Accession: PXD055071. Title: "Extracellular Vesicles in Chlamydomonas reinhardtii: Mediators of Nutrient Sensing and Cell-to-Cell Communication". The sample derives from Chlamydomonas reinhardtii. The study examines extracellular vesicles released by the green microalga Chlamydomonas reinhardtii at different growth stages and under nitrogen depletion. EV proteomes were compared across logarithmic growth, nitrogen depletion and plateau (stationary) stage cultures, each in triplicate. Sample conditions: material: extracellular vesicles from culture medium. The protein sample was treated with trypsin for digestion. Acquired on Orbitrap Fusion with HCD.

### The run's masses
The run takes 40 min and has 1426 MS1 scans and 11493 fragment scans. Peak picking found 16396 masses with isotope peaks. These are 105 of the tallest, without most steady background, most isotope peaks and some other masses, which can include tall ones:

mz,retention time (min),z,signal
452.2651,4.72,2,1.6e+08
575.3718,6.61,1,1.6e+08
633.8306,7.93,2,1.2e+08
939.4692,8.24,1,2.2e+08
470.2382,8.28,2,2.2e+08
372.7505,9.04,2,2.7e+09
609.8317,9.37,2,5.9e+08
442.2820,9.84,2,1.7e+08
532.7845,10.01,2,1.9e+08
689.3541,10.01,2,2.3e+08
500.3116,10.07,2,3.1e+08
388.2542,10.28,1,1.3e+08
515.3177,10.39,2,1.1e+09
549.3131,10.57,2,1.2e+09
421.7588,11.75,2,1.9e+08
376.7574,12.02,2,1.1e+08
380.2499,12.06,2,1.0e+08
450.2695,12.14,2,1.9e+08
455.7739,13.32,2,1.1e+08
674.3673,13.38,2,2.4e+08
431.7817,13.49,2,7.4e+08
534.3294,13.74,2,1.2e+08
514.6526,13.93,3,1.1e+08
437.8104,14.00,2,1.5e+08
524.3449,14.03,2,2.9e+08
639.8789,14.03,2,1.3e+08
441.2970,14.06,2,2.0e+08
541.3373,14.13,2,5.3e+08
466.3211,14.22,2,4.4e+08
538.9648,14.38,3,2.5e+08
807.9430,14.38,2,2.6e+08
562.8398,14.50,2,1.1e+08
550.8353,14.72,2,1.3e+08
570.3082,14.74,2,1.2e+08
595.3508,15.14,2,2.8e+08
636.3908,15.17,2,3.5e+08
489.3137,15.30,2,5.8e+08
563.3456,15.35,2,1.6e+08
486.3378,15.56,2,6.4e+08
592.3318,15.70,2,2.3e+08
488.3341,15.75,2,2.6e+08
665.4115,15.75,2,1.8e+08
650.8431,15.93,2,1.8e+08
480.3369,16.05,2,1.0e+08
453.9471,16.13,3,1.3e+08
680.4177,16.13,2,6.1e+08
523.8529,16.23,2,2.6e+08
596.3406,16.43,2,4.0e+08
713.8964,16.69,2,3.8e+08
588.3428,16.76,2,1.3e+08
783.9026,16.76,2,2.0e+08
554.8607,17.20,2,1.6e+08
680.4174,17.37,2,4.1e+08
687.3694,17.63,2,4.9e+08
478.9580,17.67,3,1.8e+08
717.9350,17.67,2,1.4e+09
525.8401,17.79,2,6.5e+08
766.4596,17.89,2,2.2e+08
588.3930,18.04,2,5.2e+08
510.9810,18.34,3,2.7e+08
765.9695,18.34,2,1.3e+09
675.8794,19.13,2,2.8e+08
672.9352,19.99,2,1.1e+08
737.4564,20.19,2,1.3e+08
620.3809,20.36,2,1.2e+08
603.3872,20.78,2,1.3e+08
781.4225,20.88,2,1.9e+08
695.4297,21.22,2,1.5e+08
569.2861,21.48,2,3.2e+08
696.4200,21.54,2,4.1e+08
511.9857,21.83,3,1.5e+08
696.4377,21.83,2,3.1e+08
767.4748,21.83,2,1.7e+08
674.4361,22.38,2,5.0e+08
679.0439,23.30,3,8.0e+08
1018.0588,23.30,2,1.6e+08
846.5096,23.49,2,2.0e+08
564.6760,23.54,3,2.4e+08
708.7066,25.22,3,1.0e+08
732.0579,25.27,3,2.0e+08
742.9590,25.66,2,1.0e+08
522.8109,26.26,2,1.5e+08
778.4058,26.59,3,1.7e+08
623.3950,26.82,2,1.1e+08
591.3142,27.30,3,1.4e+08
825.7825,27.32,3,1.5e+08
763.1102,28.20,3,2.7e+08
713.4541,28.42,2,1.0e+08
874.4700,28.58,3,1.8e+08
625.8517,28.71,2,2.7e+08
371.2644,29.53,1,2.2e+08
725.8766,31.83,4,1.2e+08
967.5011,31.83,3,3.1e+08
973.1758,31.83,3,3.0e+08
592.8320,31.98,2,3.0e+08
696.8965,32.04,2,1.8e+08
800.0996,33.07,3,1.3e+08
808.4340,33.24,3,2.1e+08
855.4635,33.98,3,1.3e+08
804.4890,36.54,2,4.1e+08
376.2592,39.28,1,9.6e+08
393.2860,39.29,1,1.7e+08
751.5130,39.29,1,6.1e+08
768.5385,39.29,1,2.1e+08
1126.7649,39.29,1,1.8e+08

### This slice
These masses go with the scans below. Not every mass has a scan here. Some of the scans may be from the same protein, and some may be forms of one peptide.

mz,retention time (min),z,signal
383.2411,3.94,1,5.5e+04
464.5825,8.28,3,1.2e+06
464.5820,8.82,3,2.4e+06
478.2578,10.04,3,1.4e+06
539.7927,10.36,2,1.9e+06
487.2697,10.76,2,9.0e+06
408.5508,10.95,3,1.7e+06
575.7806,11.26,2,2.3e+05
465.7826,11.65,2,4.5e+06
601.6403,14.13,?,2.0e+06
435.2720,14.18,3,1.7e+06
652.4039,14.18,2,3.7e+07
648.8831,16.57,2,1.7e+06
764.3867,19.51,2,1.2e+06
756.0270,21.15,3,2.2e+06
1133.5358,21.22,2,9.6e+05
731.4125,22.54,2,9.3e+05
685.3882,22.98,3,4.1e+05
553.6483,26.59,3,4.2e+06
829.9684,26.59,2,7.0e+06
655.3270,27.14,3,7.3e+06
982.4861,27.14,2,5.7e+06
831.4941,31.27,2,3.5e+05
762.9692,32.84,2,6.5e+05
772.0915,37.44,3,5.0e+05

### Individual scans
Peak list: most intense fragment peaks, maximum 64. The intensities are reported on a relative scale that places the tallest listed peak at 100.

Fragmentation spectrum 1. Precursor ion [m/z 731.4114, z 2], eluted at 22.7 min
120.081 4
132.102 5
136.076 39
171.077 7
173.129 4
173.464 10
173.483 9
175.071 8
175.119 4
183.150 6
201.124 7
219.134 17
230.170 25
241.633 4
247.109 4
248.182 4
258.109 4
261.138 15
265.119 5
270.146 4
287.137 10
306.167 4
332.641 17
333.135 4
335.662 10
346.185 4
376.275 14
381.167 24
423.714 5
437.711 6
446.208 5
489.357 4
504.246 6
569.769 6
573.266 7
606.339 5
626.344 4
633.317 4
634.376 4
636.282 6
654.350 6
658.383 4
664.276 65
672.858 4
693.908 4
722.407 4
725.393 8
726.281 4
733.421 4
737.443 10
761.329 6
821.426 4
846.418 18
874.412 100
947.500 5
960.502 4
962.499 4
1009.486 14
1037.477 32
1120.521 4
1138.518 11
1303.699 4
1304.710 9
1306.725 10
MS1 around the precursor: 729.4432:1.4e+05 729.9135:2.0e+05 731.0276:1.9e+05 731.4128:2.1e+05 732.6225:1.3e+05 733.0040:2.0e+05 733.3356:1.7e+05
What each peak is: none made
ID: none found

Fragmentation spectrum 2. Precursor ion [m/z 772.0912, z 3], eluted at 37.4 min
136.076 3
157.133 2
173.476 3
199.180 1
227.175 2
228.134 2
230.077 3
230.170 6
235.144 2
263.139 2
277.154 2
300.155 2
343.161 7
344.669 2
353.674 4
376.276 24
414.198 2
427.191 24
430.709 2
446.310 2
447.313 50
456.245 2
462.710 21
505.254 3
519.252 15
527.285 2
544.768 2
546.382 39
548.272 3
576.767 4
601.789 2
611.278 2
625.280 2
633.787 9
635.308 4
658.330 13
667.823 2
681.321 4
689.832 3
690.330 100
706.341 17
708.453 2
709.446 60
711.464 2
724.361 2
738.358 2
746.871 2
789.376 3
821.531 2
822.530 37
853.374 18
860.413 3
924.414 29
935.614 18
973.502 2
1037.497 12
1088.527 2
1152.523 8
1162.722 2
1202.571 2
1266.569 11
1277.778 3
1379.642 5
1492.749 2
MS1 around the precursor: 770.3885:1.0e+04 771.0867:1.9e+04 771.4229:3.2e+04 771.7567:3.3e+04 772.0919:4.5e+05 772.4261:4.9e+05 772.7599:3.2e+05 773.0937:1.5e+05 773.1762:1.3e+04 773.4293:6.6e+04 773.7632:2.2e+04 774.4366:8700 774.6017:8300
What each peak is: Y immonium (136.076) | internal LL-CO (199.180) | internal LL (227.175) | internal NL (228.134) | internal DN (230.077) | whole tag (230.170) | internal YV-CO (235.144) | internal YV (263.139) | internal LY (277.154) | internal AID (300.155) | internal IDN (343.161) | y1 (376.276) | internal AIDN (414.198) | y2 (447.313) | internal IDNL (456.245) | y3 (546.382) | b3 (548.272) | b4 (635.308) | b5 (706.341) | y4 (709.446) | b6-CH4SO (789.376) | y5 (822.530) | b6 (853.374) | b7-CH4SO (860.413) | b7 (924.414) | y6 (935.614) | b8-CH4SO (973.502) | b8 (1037.497) | b9-CH4SO (1088.527) | b9 (1152.523) | b10-CH4SO (1202.571) | b10 (1266.569) | y9 (1277.778) | b11 (1379.642) | b12 (1492.749)
ID: [TMT6plex]-SAC[Carbamidomethyl]SAM[Oxidation]AIDNLLLYVAK[TMT6plex], 0.99

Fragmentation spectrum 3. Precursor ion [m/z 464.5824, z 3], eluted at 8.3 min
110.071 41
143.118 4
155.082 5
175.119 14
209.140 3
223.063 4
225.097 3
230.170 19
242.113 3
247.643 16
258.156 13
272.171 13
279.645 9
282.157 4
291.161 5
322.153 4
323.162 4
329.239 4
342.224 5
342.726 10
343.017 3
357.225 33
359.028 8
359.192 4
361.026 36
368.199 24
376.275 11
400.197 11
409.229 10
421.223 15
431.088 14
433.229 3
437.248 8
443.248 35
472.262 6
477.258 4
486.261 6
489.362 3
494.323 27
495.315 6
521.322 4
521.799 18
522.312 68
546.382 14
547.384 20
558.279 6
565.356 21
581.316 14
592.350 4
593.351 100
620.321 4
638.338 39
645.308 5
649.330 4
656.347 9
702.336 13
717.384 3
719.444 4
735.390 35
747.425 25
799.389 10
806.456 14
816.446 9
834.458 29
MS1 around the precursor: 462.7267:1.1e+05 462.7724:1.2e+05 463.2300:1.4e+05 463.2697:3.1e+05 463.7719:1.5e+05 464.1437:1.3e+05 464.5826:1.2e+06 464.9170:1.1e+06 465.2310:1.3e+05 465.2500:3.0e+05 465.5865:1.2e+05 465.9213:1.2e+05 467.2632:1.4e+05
What each peak is: none made
ID: no peptide assigned

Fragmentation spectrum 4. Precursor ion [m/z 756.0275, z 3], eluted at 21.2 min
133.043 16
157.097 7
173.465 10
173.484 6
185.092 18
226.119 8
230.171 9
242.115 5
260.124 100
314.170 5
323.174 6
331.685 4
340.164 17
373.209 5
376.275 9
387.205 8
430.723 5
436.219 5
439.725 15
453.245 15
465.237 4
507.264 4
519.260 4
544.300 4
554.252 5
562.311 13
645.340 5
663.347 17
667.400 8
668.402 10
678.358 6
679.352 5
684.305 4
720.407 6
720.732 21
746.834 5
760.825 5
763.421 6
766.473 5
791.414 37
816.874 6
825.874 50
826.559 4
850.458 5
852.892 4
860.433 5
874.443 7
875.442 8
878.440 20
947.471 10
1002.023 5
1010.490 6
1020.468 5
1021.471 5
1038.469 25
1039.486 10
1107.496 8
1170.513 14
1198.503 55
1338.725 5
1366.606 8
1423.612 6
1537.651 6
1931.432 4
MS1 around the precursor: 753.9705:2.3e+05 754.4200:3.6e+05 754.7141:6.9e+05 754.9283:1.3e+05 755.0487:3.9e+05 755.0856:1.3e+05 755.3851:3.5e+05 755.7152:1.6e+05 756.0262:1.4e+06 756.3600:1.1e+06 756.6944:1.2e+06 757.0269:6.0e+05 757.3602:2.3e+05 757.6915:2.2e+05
What each peak is: C(cam) immonium (133.043) | internal PS-CO (157.097) | internal PS (185.092) | internal PAG (226.119) | whole tag (230.171) | y3-H2O (242.115) | y3 (260.124) | internal PAGN (340.164) | y4 (373.209) | internal PAGNI (453.245) | b4-H2O (544.300) | b4 (562.311) | b5-H2O (645.340) | b5 (663.347) | b6 (791.414) | b7-H2O (860.433) | b7 (878.440) | b8-H2O (1020.468) | b8-H2O M+1 (1021.471) | b8 (1038.469) | a9 (1170.513) | b9 (1198.503) | b11 (1366.606) | b12 (1423.612) | b13 (1537.651)
ID: [TMT6plex]-TSGSTQSC[Carbamidomethyl]C[Carbamidomethyl]PAGNIAATLPSG, 0.99

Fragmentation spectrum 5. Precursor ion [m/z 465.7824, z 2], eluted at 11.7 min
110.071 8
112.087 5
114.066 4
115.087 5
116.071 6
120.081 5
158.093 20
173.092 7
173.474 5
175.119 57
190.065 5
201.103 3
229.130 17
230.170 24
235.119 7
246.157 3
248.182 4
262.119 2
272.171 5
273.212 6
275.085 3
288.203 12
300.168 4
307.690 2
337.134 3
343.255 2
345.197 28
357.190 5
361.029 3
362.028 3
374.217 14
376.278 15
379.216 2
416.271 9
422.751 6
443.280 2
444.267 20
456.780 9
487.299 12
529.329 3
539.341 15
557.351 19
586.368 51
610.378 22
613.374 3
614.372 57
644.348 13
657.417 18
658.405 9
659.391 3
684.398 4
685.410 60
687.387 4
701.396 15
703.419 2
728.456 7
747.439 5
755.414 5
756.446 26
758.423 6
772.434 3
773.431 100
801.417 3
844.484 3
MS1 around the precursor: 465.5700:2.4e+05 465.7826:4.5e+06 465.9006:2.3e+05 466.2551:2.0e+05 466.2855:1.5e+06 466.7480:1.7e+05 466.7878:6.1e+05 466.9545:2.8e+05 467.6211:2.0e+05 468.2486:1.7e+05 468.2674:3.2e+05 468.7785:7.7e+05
What each peak is: R-NH3 immonium (112.087) | y1-NH3 (158.093) | y1 (175.119) | y2-NH3 (229.130) | whole tag (230.170) | y2 (246.157) | y3-NH3 (300.168) | b1 (345.197) | y4-NH3 (357.190) | y4 (374.217) | a2 (416.271) | b2 (444.267) | p-H2O²⁺ (456.780) | y5 (487.299) | b3-H2O (539.341) | b3 (557.351) | y6 (586.368) | b4 (614.372) | a5 (657.417) | b5 (685.410) | a6 (728.456) | b6 (756.446)
ID: [TMT6plex]-DVLGAAR, 0.80; alternatively anything else, 0.20

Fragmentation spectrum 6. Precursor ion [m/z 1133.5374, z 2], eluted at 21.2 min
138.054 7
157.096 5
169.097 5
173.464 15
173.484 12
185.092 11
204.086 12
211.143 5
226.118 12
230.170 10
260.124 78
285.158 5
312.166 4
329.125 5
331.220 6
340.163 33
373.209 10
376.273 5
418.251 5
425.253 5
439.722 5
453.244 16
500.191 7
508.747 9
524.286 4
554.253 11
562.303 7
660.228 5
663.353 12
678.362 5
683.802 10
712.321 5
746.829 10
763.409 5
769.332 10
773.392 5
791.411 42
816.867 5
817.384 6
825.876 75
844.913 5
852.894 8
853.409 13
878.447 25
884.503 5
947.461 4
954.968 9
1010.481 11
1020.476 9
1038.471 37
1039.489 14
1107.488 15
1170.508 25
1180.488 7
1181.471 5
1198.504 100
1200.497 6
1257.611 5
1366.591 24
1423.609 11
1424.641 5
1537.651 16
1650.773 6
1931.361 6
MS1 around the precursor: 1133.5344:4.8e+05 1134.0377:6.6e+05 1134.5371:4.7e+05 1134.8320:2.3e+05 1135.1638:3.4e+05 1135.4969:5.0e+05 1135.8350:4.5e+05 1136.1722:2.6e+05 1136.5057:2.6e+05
Same neutral mass as scan 4, at another charge and at about the same time. The peaks in common include scan 4's b7, b8, b9, b11, b12, b13, y3 and y4.
What each peak is: internal PS-CO (157.096) | internal PA (169.097) | internal PS (185.092) | internal LP (211.143) | internal PAG (226.118) | whole tag (230.170) | y3 (260.124) | internal GNI (285.158) | internal C[Carbamidomethyl]PA (329.125) | b1 (331.220) | internal PAGN (340.163) | y4 (373.209) | b2 (418.251) | internal PAGNI (453.244) | internal PAGNIA (524.286) | b4 (562.303) | b5 (663.353) | b6-H2O (773.392) | b6 (791.411) | b7 (878.447) | a8 (1010.481) | b8-H2O (1020.476) | b8 (1038.471) | a9 (1170.508) | b9-H2O (1180.488) | b9-NH3 (1181.471) | b9 (1198.504) | b11 (1366.591) | b12 (1423.609) | b13 (1537.651)
ID: [TMT6plex]-TSGSTQSC[Carbamidomethyl]C[Carbamidomethyl]PAGNIAATLPSG, 0.99

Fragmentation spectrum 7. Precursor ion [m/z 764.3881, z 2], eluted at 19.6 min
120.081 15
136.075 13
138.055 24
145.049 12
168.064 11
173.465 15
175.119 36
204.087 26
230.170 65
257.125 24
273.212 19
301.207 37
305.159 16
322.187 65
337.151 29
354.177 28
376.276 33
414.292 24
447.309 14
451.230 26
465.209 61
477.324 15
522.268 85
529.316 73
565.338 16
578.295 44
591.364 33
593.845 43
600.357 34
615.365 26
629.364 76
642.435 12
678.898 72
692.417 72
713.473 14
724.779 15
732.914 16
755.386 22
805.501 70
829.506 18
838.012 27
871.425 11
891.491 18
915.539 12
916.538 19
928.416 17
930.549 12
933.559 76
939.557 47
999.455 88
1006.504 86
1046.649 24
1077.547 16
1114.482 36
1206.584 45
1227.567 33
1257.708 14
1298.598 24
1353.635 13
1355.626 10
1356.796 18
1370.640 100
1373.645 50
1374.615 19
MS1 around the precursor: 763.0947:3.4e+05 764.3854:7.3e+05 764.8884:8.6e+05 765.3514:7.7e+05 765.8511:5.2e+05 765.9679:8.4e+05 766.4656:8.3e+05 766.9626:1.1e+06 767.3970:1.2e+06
What each peak is: F immonium (120.081) | Y immonium (136.075) | y1 (175.119) | whole tag (230.170) | a1 (273.212) | b1 (301.207) | y2-NH3 (305.159) | y2 (322.187) | b2 (414.292) | y3 (451.230) | y4 (522.268) | b3 (529.316) | b4 (600.357) | p-H2O²⁺ (755.386) | y7 (928.416) | y8 (999.455) | b7 (1006.504) | b8 (1077.547) | y9 (1114.482) | b9 (1206.584) | y10 (1227.567)
ID: [TMT6plex]-AIDAYQDAEFR, 0.99

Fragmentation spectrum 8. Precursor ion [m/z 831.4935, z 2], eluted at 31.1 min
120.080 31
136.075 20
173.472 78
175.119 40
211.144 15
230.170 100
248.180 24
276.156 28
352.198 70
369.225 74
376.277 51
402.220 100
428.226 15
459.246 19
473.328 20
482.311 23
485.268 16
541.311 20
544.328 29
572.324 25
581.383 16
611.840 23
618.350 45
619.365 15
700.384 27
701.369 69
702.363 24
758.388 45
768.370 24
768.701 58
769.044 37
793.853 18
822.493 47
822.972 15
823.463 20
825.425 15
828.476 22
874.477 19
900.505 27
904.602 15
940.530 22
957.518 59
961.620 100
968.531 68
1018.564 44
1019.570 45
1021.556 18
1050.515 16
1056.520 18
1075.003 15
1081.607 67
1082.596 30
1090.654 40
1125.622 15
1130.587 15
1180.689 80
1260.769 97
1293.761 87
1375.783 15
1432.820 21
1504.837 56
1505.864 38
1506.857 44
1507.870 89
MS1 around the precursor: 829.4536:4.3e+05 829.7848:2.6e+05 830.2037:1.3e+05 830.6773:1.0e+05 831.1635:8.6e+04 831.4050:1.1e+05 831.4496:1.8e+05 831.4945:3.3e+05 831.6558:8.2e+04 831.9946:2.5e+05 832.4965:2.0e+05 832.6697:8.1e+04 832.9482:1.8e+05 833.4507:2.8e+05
What each peak is: y1 (175.119) | internal PL (211.144) | whole tag (230.170) | y3-NH3 (352.198) | y3 (369.225) | b2 (402.220) | b3 (459.246) | y4 (482.311) | a4 (544.328) | b4 (572.324) | y5 (581.383) | b5 (701.369) | b6 (758.388) | p-H2O²⁺ (822.493) | p-NH3²⁺ (822.972) | y8 (904.602) | a8 (940.530) | y9 (961.620) | b8 (968.531) | b9 (1081.607) | y10 (1090.654) | b10 (1180.689) | y12 (1260.769) | b11 (1293.761) | y13 (1375.783)
ID: [TMT6plex]-GDGLEGPLIVLPPR, 0.99

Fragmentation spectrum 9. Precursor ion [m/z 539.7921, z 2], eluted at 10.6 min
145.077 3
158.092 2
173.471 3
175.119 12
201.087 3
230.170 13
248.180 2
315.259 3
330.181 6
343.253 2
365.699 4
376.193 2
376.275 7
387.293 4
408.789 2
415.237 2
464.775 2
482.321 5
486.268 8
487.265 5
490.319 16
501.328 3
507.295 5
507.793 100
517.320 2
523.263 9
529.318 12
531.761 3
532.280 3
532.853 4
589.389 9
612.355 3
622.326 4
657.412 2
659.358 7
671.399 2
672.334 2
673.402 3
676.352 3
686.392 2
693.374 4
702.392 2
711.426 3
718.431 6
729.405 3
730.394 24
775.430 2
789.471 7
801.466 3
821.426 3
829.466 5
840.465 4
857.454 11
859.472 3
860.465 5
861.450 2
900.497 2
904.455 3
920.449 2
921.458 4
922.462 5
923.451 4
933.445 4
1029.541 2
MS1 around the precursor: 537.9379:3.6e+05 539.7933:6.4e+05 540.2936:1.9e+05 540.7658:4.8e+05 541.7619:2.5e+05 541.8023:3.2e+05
What each peak is: y1-NH3 (158.092) | y1 (175.119) | whole tag (230.170) | a1 (315.259) | b1 (343.253) | y4-CH4SO (486.268) | a3 (501.328) | p-CH4SO²⁺ (507.793) | b3 (529.318) | b4-CH4SO (612.355) | y6-CH4SO (672.334) | b4 (676.352) | b5-CH4SO (711.426) | b5 (775.430) | b6-CH4SO (840.465) | b6 (904.455)
ID: [TMT6plex]-IADM[Oxidation]VER, 0.90

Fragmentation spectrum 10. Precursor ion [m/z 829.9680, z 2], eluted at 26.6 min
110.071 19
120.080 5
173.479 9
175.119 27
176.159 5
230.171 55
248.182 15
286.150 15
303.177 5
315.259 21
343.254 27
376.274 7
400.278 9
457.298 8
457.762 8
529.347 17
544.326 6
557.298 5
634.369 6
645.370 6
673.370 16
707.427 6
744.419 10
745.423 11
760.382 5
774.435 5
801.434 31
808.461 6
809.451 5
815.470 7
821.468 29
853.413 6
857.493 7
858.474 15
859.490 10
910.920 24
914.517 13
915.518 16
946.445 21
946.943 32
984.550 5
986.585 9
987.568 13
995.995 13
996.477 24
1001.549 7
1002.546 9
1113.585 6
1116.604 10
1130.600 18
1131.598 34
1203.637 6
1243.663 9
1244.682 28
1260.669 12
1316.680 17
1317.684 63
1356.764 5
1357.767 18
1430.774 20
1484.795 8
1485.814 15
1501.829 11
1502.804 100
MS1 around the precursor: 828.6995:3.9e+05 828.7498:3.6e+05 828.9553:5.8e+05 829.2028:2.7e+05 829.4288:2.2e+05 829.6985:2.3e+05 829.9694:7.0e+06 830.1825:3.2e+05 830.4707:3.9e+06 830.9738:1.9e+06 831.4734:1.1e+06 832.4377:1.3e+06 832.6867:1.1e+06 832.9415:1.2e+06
What each peak is: y1 (175.119) | whole tag (230.171) | y2-NH3 (286.150) | y2 (303.177) | a1 (315.259) | b1 (343.254) | b2 (400.278) | b3 (457.298) | y4 (529.347) | b4 (544.326) | b5 (673.370) | y6 (745.423) | b6 (801.434) | p-NH3²⁺ (821.468) | b7 (914.517) | b8 (1001.549) | b9 (1130.600) | b10 (1243.663) | y12 (1316.680) | b11 (1356.764) | b12 (1484.795)
ID: [TMT6plex]-LGGSEQISELIQR, 0.99

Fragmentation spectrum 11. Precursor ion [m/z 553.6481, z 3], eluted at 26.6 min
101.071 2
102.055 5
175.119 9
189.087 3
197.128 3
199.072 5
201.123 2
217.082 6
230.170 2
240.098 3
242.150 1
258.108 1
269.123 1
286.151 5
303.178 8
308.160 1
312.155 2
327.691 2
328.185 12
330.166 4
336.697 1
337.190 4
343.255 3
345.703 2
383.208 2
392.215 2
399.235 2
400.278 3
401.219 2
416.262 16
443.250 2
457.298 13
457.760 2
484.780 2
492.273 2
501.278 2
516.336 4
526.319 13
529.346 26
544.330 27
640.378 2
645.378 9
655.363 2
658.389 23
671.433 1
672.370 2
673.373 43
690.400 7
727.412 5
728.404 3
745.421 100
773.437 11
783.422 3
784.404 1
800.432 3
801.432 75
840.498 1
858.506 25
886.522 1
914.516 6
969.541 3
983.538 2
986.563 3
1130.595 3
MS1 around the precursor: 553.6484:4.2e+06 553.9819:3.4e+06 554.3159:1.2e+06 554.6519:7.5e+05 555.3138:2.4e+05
The same neutral mass as scan 10, at another charge and at about the same time. Shared peaks include that scan's b5, b6, b7, b9, y1, y2, y4 and y6.
What each peak is: Q immonium (101.071) | E immonium (102.055) | y1 (175.119) | internal SE-CO (189.087) | internal SE-H2O (199.072) | internal IS (201.123) | internal SE (217.082) | whole tag (230.170) | internal EQ-H2O (240.098) | internal QI (242.150) | internal EQ (258.108) | y2-NH3 (286.151) | y2 (303.178) | internal ISE-H2O (312.155) | internal ISE (330.166) | b1 (343.255) | y3-NH3 (399.235) | b2 (400.278) | y3 (416.262) | internal ISEL (443.250) | b3 (457.298) | y8-H2O²⁺ (484.780) | a4 (516.336) | b4-H2O (526.319) | y4 (529.346) | b4 (544.330) | y5-H2O (640.378) | a5 (645.378) | b5-H2O (655.363) | y5 (658.389) | b5 (673.373) | y6-H2O (727.412) | y6 (745.421) | a6 (773.437) | b6-H2O (783.422) | b6-NH3 (784.404) | b6 (801.432) | y7-H2O (840.498) | y7 (858.506) | a7 (886.522) | b7 (914.516) | y8-NH3 (969.541) | b8-H2O (983.538) | y8 (986.563) | b9 (1130.595)
ID: [TMT6plex]-LGGSEQISELIQR, 0.99

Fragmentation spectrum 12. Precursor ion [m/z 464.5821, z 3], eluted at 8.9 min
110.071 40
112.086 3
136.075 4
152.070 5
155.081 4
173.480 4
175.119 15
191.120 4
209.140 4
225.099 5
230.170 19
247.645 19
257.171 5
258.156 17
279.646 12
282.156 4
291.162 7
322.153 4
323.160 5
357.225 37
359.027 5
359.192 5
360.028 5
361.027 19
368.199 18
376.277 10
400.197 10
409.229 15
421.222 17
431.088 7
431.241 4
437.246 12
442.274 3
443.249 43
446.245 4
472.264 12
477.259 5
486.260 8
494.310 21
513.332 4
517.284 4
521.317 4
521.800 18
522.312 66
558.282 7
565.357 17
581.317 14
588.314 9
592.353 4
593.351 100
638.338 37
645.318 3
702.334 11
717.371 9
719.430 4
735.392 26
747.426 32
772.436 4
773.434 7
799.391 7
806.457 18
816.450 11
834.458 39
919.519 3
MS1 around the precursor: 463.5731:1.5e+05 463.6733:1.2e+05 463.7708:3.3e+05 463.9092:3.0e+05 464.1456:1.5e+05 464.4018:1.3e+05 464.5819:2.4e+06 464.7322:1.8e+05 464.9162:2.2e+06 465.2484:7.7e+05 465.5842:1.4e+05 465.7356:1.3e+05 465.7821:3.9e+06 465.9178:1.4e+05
What each peak is: none made
ID: unknown

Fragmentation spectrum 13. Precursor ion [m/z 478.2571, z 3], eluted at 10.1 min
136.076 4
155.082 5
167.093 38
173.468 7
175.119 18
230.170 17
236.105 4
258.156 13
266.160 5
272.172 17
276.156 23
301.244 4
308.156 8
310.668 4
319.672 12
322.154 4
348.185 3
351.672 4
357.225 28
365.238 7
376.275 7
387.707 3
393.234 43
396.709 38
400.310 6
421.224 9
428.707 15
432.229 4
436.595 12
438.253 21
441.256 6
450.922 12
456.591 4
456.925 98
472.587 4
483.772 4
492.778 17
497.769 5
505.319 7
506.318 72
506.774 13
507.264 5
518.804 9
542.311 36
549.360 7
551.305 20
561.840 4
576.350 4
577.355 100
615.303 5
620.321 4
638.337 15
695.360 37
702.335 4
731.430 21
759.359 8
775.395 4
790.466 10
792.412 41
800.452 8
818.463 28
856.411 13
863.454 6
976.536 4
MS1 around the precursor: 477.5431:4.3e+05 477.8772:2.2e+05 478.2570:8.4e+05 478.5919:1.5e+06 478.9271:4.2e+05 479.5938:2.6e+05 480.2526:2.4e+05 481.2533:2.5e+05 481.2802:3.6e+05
What each peak is: Y immonium (136.076) | y1 (175.119) | whole tag (230.170) | y2-CH4SO (258.156) | y4-CH4SO²⁺ (276.156) | y4²⁺ (308.156) | y5-CH4SO²⁺ (319.672) | y2 (322.154) | y5²⁺ (351.672) | y3-CH4SO (357.225) | a1 (365.238) | b1 (393.234) | y7-CH4SO²⁺ (396.709) | y3 (421.224) | y7²⁺ (428.707) | p-CH4SO³⁺ (456.925) | p-NH3³⁺ (472.587) | b7-H2O²⁺ (497.769) | b2 (506.318) | b7²⁺ (506.774) | a3 (549.360) | y4-CH4SO (551.305) | b3 (577.355) | y4 (615.303) | y5-CH4SO (638.337) | y6-CH4SO (695.360) | y5 (702.335) | b5 (731.430) | y6 (759.359) | a6 (790.466) | y7-CH4SO (792.412) | b6-H2O (800.452) | b6 (818.463) | y7 (856.411) | y8-CH4SO (863.454) | y9-CH4SO (976.536)
ID: [TMT6plex]-YLAPGSH[Carbamidomethyl]VM[Oxidation]R, 0.90

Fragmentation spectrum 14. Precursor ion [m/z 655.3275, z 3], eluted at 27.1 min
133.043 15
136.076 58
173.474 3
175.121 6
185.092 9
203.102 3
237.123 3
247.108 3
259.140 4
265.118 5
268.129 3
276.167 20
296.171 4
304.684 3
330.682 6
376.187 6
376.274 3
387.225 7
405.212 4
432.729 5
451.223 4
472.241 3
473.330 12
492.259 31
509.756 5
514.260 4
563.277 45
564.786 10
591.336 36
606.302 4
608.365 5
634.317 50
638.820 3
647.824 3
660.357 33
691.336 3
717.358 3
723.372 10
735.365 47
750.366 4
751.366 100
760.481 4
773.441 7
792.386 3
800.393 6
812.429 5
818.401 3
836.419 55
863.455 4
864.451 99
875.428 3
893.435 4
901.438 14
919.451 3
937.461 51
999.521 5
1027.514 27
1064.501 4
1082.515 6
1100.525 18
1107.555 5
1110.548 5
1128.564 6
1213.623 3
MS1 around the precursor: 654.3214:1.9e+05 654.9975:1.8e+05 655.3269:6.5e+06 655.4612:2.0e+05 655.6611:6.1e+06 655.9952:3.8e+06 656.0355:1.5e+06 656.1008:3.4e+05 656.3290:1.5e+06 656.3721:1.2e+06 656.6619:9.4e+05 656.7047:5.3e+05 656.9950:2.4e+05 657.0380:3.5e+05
What each peak is: C(cam) immonium (133.043) | Y immonium (136.076) | y1 (175.121) | internal TT-H2O (185.092) | internal TT (203.102) | internal YT-CO (237.123) | internal YT-H2O (247.108) | y2-NH3 (259.140) | internal YT (265.118) | y2 (276.167) | y3 (405.212) | y5 (563.277) | b3 (591.336) | y6 (634.317) | y7-H2O (717.358) | a4 (723.372) | y7 (735.365) | b4 (751.366) | y8-H2O (818.401) | y8 (836.419) | b5 (864.451) | y9-H2O (919.451) | y9 (937.461) | a6 (999.521) | b6 (1027.514) | y10-H2O (1082.515) | y10 (1100.525) | b7-H2O (1110.548) | b7 (1128.564)
ID: [TMT6plex]-FDVC[Carbamidomethyl]LYTTTAASETR, 0.99

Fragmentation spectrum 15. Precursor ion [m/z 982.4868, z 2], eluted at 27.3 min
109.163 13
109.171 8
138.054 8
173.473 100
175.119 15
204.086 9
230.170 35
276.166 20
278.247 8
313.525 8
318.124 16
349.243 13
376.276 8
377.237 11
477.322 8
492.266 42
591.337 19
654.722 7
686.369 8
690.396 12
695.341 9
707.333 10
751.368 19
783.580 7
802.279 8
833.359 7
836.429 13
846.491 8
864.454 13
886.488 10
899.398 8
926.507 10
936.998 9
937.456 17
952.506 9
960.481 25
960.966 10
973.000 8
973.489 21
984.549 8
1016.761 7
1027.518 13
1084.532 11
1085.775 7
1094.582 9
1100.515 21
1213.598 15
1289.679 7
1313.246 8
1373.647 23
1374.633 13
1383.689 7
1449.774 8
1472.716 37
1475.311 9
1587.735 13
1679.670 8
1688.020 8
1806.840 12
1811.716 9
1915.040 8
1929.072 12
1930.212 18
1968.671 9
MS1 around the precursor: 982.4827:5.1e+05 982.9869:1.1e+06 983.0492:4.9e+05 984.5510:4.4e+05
Same neutral mass as scan 14, in a different charge state and at about the same time. Recurring here: that scan's b3, b4, b5, b6, y1, y2, y9 and y10.
What each peak is: y1 (175.119) | whole tag (230.170) | y2 (276.166) | a1 (349.243) | b1 (377.237) | b2 (492.266) | b3 (591.337) | b4 (751.368) | b5 (864.454) | y9 (937.456) | p-H2O²⁺ (973.489) | b6 (1027.518) | y10 (1100.515) | y11 (1213.598) | y12 (1373.647) | b10-H2O (1383.689) | b11 (1472.716) | y14 (1587.735)
ID: [TMT6plex]-FDVC[Carbamidomethyl]LYTTTAASETR, 0.99

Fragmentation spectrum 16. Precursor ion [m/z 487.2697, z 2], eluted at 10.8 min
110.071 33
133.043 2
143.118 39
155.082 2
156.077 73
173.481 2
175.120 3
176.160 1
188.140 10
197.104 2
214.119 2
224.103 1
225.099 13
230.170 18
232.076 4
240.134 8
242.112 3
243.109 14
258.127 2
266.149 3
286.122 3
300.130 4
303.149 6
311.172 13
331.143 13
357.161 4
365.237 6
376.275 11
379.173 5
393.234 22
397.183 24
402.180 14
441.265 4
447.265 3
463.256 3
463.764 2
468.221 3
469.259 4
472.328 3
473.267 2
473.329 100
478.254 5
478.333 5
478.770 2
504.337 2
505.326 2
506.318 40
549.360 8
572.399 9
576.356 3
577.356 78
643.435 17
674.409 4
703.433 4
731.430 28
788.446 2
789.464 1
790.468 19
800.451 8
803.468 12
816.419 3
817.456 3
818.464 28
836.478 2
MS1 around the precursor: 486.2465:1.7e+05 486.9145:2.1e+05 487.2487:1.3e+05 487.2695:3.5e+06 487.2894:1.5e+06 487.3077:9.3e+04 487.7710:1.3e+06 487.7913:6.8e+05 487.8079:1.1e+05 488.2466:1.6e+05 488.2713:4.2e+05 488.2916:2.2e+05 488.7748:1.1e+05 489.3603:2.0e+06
Compared with scan 13, this peptide measures about 459.22 Da lighter. The peaks in common include that scan's b1, b2, b3, b5 and b6. Moved by the same mass: scan 13's y4 to 156.077 (y1 here), y5 to 243.109 (y2 here), y6 to 300.130 (y3 here), y7 to 397.183 (y4 here).
What each peak is: H immonium (110.071) | internal PG (155.082) | y1 (156.077) | internal PGS-H2O (224.103) | y2-H2O (225.099) | whole tag (230.170) | internal PGS (242.112) | y2 (243.109) | y3 (300.130) | a1 (365.237) | y4-H2O (379.173) | b1 (393.234) | y4 (397.183) | y5 (468.221) | b2 (506.318) | a3 (549.360) | b3 (577.356) | b4 (674.409) | a5 (703.433) | b5 (731.430) | a6 (790.468) | b6-H2O (800.451) | b6 (818.464)
ID: [TMT6plex]-YLAPGSH, 0.99

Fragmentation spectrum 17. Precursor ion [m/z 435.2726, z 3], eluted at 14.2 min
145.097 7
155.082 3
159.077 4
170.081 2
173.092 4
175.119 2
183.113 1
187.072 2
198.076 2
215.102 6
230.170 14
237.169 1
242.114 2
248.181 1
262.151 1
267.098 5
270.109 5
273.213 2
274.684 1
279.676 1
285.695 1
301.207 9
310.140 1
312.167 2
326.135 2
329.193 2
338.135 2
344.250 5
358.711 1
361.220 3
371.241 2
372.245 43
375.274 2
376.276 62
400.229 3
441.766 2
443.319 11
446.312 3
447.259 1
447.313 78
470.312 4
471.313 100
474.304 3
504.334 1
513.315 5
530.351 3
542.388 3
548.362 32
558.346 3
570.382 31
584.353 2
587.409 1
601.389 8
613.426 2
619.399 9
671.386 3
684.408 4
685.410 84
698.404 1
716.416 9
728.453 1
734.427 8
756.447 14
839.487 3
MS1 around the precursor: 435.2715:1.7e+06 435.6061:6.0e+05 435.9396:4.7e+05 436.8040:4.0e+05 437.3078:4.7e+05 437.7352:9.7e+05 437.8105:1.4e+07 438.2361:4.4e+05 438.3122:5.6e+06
What each peak is: internal AT-CO (145.097) | internal AT-H2O (155.082) | internal DA-CO (159.077) | internal AT (173.092) | internal DA (187.072) | internal VD (215.102) | whole tag (230.170) | a1 (273.213) | y3²⁺ (274.684) | b1 (301.207) | a2 (344.250) | y5-H2O²⁺ (358.711) | b2 (372.245) | y1 (376.276) | a3 (443.319) | y2 (447.313) | b3 (471.313) | y3-H2O (530.351) | a4 (542.388) | y3 (548.362) | b4 (570.382) | y4-H2O (601.389) | y4 (619.399) | b5 (685.410) | y5-H2O (716.416) | a6 (728.453) | y5 (734.427) | b6 (756.447) | b7-H2O (839.487)
ID: [TMT6plex]-AAVVDATAK[TMT6plex], 0.99

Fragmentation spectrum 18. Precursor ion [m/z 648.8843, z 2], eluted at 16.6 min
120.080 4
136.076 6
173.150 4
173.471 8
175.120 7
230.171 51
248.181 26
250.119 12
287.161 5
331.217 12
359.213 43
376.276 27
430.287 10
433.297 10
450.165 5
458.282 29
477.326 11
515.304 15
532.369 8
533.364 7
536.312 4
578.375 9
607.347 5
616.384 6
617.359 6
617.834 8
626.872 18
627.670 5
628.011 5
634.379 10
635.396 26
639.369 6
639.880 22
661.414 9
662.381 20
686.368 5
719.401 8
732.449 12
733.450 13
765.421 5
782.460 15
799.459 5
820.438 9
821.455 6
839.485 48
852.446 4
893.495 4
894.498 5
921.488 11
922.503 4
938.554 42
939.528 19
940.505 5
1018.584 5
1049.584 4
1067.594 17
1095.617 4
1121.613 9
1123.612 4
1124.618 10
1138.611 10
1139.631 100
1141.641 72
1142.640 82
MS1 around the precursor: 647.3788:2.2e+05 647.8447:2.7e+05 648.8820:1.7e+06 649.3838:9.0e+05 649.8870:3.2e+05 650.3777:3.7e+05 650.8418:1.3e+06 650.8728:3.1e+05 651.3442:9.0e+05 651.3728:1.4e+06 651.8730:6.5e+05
What each peak is: F immonium (120.080) | whole tag (230.171) | a1 (331.217) | b1 (359.213) | y1 (376.276) | a2 (430.287) | b2 (458.282) | y2 (477.326) | b3 (515.304) | y3 (578.375) | a4 (634.379) | y4 (635.396) | p-H2O²⁺ (639.880) | b4 (662.381) | b5 (719.401) | y5 (782.460) | b6 (820.438) | y6 (839.485) | a7 (893.495) | b7 (921.488) | y7 (938.554)
ID: [TMT6plex]-EVGFGTTK[TMT6plex], 0.99

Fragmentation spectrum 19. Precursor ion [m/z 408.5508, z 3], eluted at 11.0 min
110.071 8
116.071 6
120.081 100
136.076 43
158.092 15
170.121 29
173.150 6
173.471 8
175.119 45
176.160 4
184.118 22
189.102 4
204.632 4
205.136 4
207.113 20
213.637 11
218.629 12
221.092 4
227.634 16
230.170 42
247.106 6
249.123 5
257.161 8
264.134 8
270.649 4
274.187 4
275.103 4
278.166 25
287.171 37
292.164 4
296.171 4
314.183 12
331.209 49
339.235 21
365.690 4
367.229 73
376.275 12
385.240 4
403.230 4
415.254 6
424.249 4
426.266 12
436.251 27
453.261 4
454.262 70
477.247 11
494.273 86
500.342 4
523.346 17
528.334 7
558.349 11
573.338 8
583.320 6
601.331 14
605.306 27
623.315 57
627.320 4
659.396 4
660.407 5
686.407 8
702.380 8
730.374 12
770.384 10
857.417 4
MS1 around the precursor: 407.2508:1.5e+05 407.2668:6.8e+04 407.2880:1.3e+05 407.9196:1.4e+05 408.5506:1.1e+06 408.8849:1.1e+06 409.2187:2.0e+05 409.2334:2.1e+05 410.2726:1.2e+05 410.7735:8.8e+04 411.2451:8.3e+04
What each peak is: H immonium (110.071) | F immonium (120.081) | Y immonium (136.076) | y1-NH3 (158.092) | y1 (175.119) | b1²⁺ (184.118) | b2-H2O²⁺ (218.629) | internal YG (221.092) | b2²⁺ (227.634) | whole tag (230.170) | y2-NH3 (257.161) | y2 (274.187) | b3-H2O²⁺ (292.164) | y3-NH3 (314.183) | y3 (331.209) | a1 (339.235) | b4²⁺ (365.690) | b1 (367.229) | a2 (426.266) | b2-H2O (436.251) | b2 (454.262) | y4-NH3 (477.247) | y4 (494.273) | a3 (573.338) | b3-H2O (583.320) | b3 (601.331) | y5-H2O (605.306) | y5 (623.315) | a4 (702.380) | b4 (730.374) | y6 (770.384) | y7 (857.417)
ID: [TMT6plex]-HSFEYGVR, 0.99

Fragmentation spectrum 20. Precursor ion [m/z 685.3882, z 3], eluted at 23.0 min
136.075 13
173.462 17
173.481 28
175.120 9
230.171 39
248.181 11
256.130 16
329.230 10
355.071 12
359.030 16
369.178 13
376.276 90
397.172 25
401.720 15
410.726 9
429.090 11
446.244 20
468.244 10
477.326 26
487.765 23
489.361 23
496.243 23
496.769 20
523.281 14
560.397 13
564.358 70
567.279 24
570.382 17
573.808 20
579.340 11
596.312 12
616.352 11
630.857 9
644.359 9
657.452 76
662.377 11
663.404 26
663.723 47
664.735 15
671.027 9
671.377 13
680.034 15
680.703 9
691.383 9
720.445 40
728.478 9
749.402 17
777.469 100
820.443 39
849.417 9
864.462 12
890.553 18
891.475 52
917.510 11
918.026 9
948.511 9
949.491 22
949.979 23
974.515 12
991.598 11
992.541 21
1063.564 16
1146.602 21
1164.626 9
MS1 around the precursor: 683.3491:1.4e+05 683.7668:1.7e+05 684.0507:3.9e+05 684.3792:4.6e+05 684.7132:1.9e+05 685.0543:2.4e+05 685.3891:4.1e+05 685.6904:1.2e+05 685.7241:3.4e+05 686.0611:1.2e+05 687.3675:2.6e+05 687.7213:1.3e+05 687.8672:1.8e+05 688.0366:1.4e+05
What each peak is: Y immonium (136.075) | whole tag (230.171) | y1 (376.276) | y2 (477.326) | y3 (564.358) | b4-H2O (644.359) | b4 (662.377) | y5 (720.445) | b5 (749.402) | y6 (777.469) | b6 (820.443) | y16²⁺ (864.462) | y7 (890.553) | b7 (891.475) | b8-H2O (974.515) | y8 (991.598) | b8 (992.541) | b9 (1063.564) | b10-H2O (1146.602) | b10 (1164.626)
ID: [TMT6plex]-PYATSAATATLGGVSTK[TMT6plex], 0.99

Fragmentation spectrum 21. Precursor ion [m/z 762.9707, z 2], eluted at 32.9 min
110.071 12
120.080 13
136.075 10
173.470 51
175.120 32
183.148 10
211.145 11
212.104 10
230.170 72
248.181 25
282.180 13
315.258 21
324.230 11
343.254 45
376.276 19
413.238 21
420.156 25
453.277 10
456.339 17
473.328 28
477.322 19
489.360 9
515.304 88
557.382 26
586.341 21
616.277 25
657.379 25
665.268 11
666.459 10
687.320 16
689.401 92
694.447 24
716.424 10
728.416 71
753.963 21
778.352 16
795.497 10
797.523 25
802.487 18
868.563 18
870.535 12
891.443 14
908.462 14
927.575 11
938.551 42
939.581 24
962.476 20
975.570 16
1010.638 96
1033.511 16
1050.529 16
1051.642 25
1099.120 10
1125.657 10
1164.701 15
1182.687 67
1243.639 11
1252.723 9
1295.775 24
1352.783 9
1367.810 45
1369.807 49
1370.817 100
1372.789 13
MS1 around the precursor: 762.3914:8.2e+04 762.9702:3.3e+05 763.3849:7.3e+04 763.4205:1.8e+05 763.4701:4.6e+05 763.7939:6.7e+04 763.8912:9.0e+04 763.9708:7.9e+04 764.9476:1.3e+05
What each peak is: y1 (175.120) | whole tag (230.170) | internal APL (282.180) | a1 (315.258) | internal PLL (324.230) | b1 (343.254) | b3 (515.304) | b4 (586.341) | b5 (657.379) | b6 (728.416) | p-H2O²⁺ (753.963) | y7 (797.523) | y8 (868.563) | b8 (938.551) | y10 (1010.638) | b9 (1051.642) | y11 (1125.657) | y12 (1182.687)
ID: [TMT6plex]-LGDAAAPLLLSVR, 0.99

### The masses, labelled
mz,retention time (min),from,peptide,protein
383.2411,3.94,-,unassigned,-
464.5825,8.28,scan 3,unassigned,-
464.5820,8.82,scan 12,unassigned,-
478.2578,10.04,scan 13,[TMT6plex]-YLAPGSH[Carbamidomethyl]VM[Oxidation]R,Hydroxyproline-rich cell wall protein (A0A2K3CSD7)
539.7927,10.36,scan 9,[TMT6plex]-IADM[Oxidation]VER,CCHC-type domain-containing protein (A0A2K3DC02)
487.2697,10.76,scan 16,[TMT6plex]-YLAPGSH,Hydroxyproline-rich cell wall protein (A0A2K3CSD7)
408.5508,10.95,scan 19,[TMT6plex]-HSFEYGVR,Pherophorin domain-containing protein (A0A2K3DJV6)
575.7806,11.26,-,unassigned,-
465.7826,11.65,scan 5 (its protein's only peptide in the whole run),[TMT6plex]-DVLGAAR (uncertain),"ATP-dependent RNA helicase (A0A2K3DIM4), if the peptide is right (rests on one peptide)"
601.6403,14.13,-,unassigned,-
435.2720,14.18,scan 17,[TMT6plex]-AAVVDATAK[TMT6plex],Pherophorin domain-containing protein (A0A2K3DJV6)
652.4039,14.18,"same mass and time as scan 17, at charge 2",[TMT6plex]-AAVVDATAK[TMT6plex],Pherophorin domain-containing protein (A0A2K3DJV6)
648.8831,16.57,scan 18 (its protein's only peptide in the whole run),[TMT6plex]-EVGFGTTK[TMT6plex],T-complex protein 1 subunit epsilon (A8J7J2) (rests on one peptide)
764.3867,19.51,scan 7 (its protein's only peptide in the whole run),[TMT6plex]-AIDAYQDAEFR,Cds1 (rests on one peptide)
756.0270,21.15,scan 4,[TMT6plex]-TSGSTQSC[Carbamidomethyl]C[Carbamidomethyl]PAGNIAATLPSG,Pherophorin domain-containing protein (A0A2K3DJV6)
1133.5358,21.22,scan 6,[TMT6plex]-TSGSTQSC[Carbamidomethyl]C[Carbamidomethyl]PAGNIAATLPSG,Pherophorin domain-containing protein (A0A2K3DJV6)
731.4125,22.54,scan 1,unassigned,-
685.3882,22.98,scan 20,[TMT6plex]-PYATSAATATLGGVSTK[TMT6plex],Pherophorin domain-containing protein (A0A2K3DJV6)
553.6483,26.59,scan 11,[TMT6plex]-LGGSEQISELIQR,CCHC-type domain-containing protein (A0A2K3DC02)
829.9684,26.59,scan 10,[TMT6plex]-LGGSEQISELIQR,CCHC-type domain-containing protein (A0A2K3DC02)
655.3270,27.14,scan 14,[TMT6plex]-FDVC[Carbamidomethyl]LYTTTAASETR,Hydroxyproline-rich cell wall protein (A0A2K3CSD7)
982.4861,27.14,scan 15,[TMT6plex]-FDVC[Carbamidomethyl]LYTTTAASETR,Hydroxyproline-rich cell wall protein (A0A2K3CSD7)
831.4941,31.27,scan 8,[TMT6plex]-GDGLEGPLIVLPPR,Laccase (A0A2K3E6T3)
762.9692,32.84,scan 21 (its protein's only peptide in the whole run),[TMT6plex]-LGDAAAPLLLSVR,"pyruvate, phosphate dikinase (A0A2K3CR97) (rests on one peptide)"
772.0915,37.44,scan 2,[TMT6plex]-SAC[Carbamidomethyl]SAM[Oxidation]AIDNLLLYVAK[TMT6plex],Pherophorin domain-containing protein (A0A2K3DJV6)

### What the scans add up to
- Scans 2, 4, 6, 17, 19 and 20: 5 peptides of Pherophorin domain-containing protein (CHLRE_07g330750v5, A0A2K3DJV6). These scans cover residues 512-520, 532-539, 668-701 and 763-783 of its 950 residues.
- Scans 9, 10 and 11: 2 peptides of CCHC-type domain-containing protein (CHLRE_06g298400v5, A0A2K3DC02). These scans cover residues 121-140 of its 302 residues.
- Scans 13, 14, 15 and 16: 3 peptides of Hydroxyproline-rich cell wall protein (CHLRE_16g693600v5, A0A2K3CSD7). These scans cover residues 20-34 and 44-53 of its 385 residues.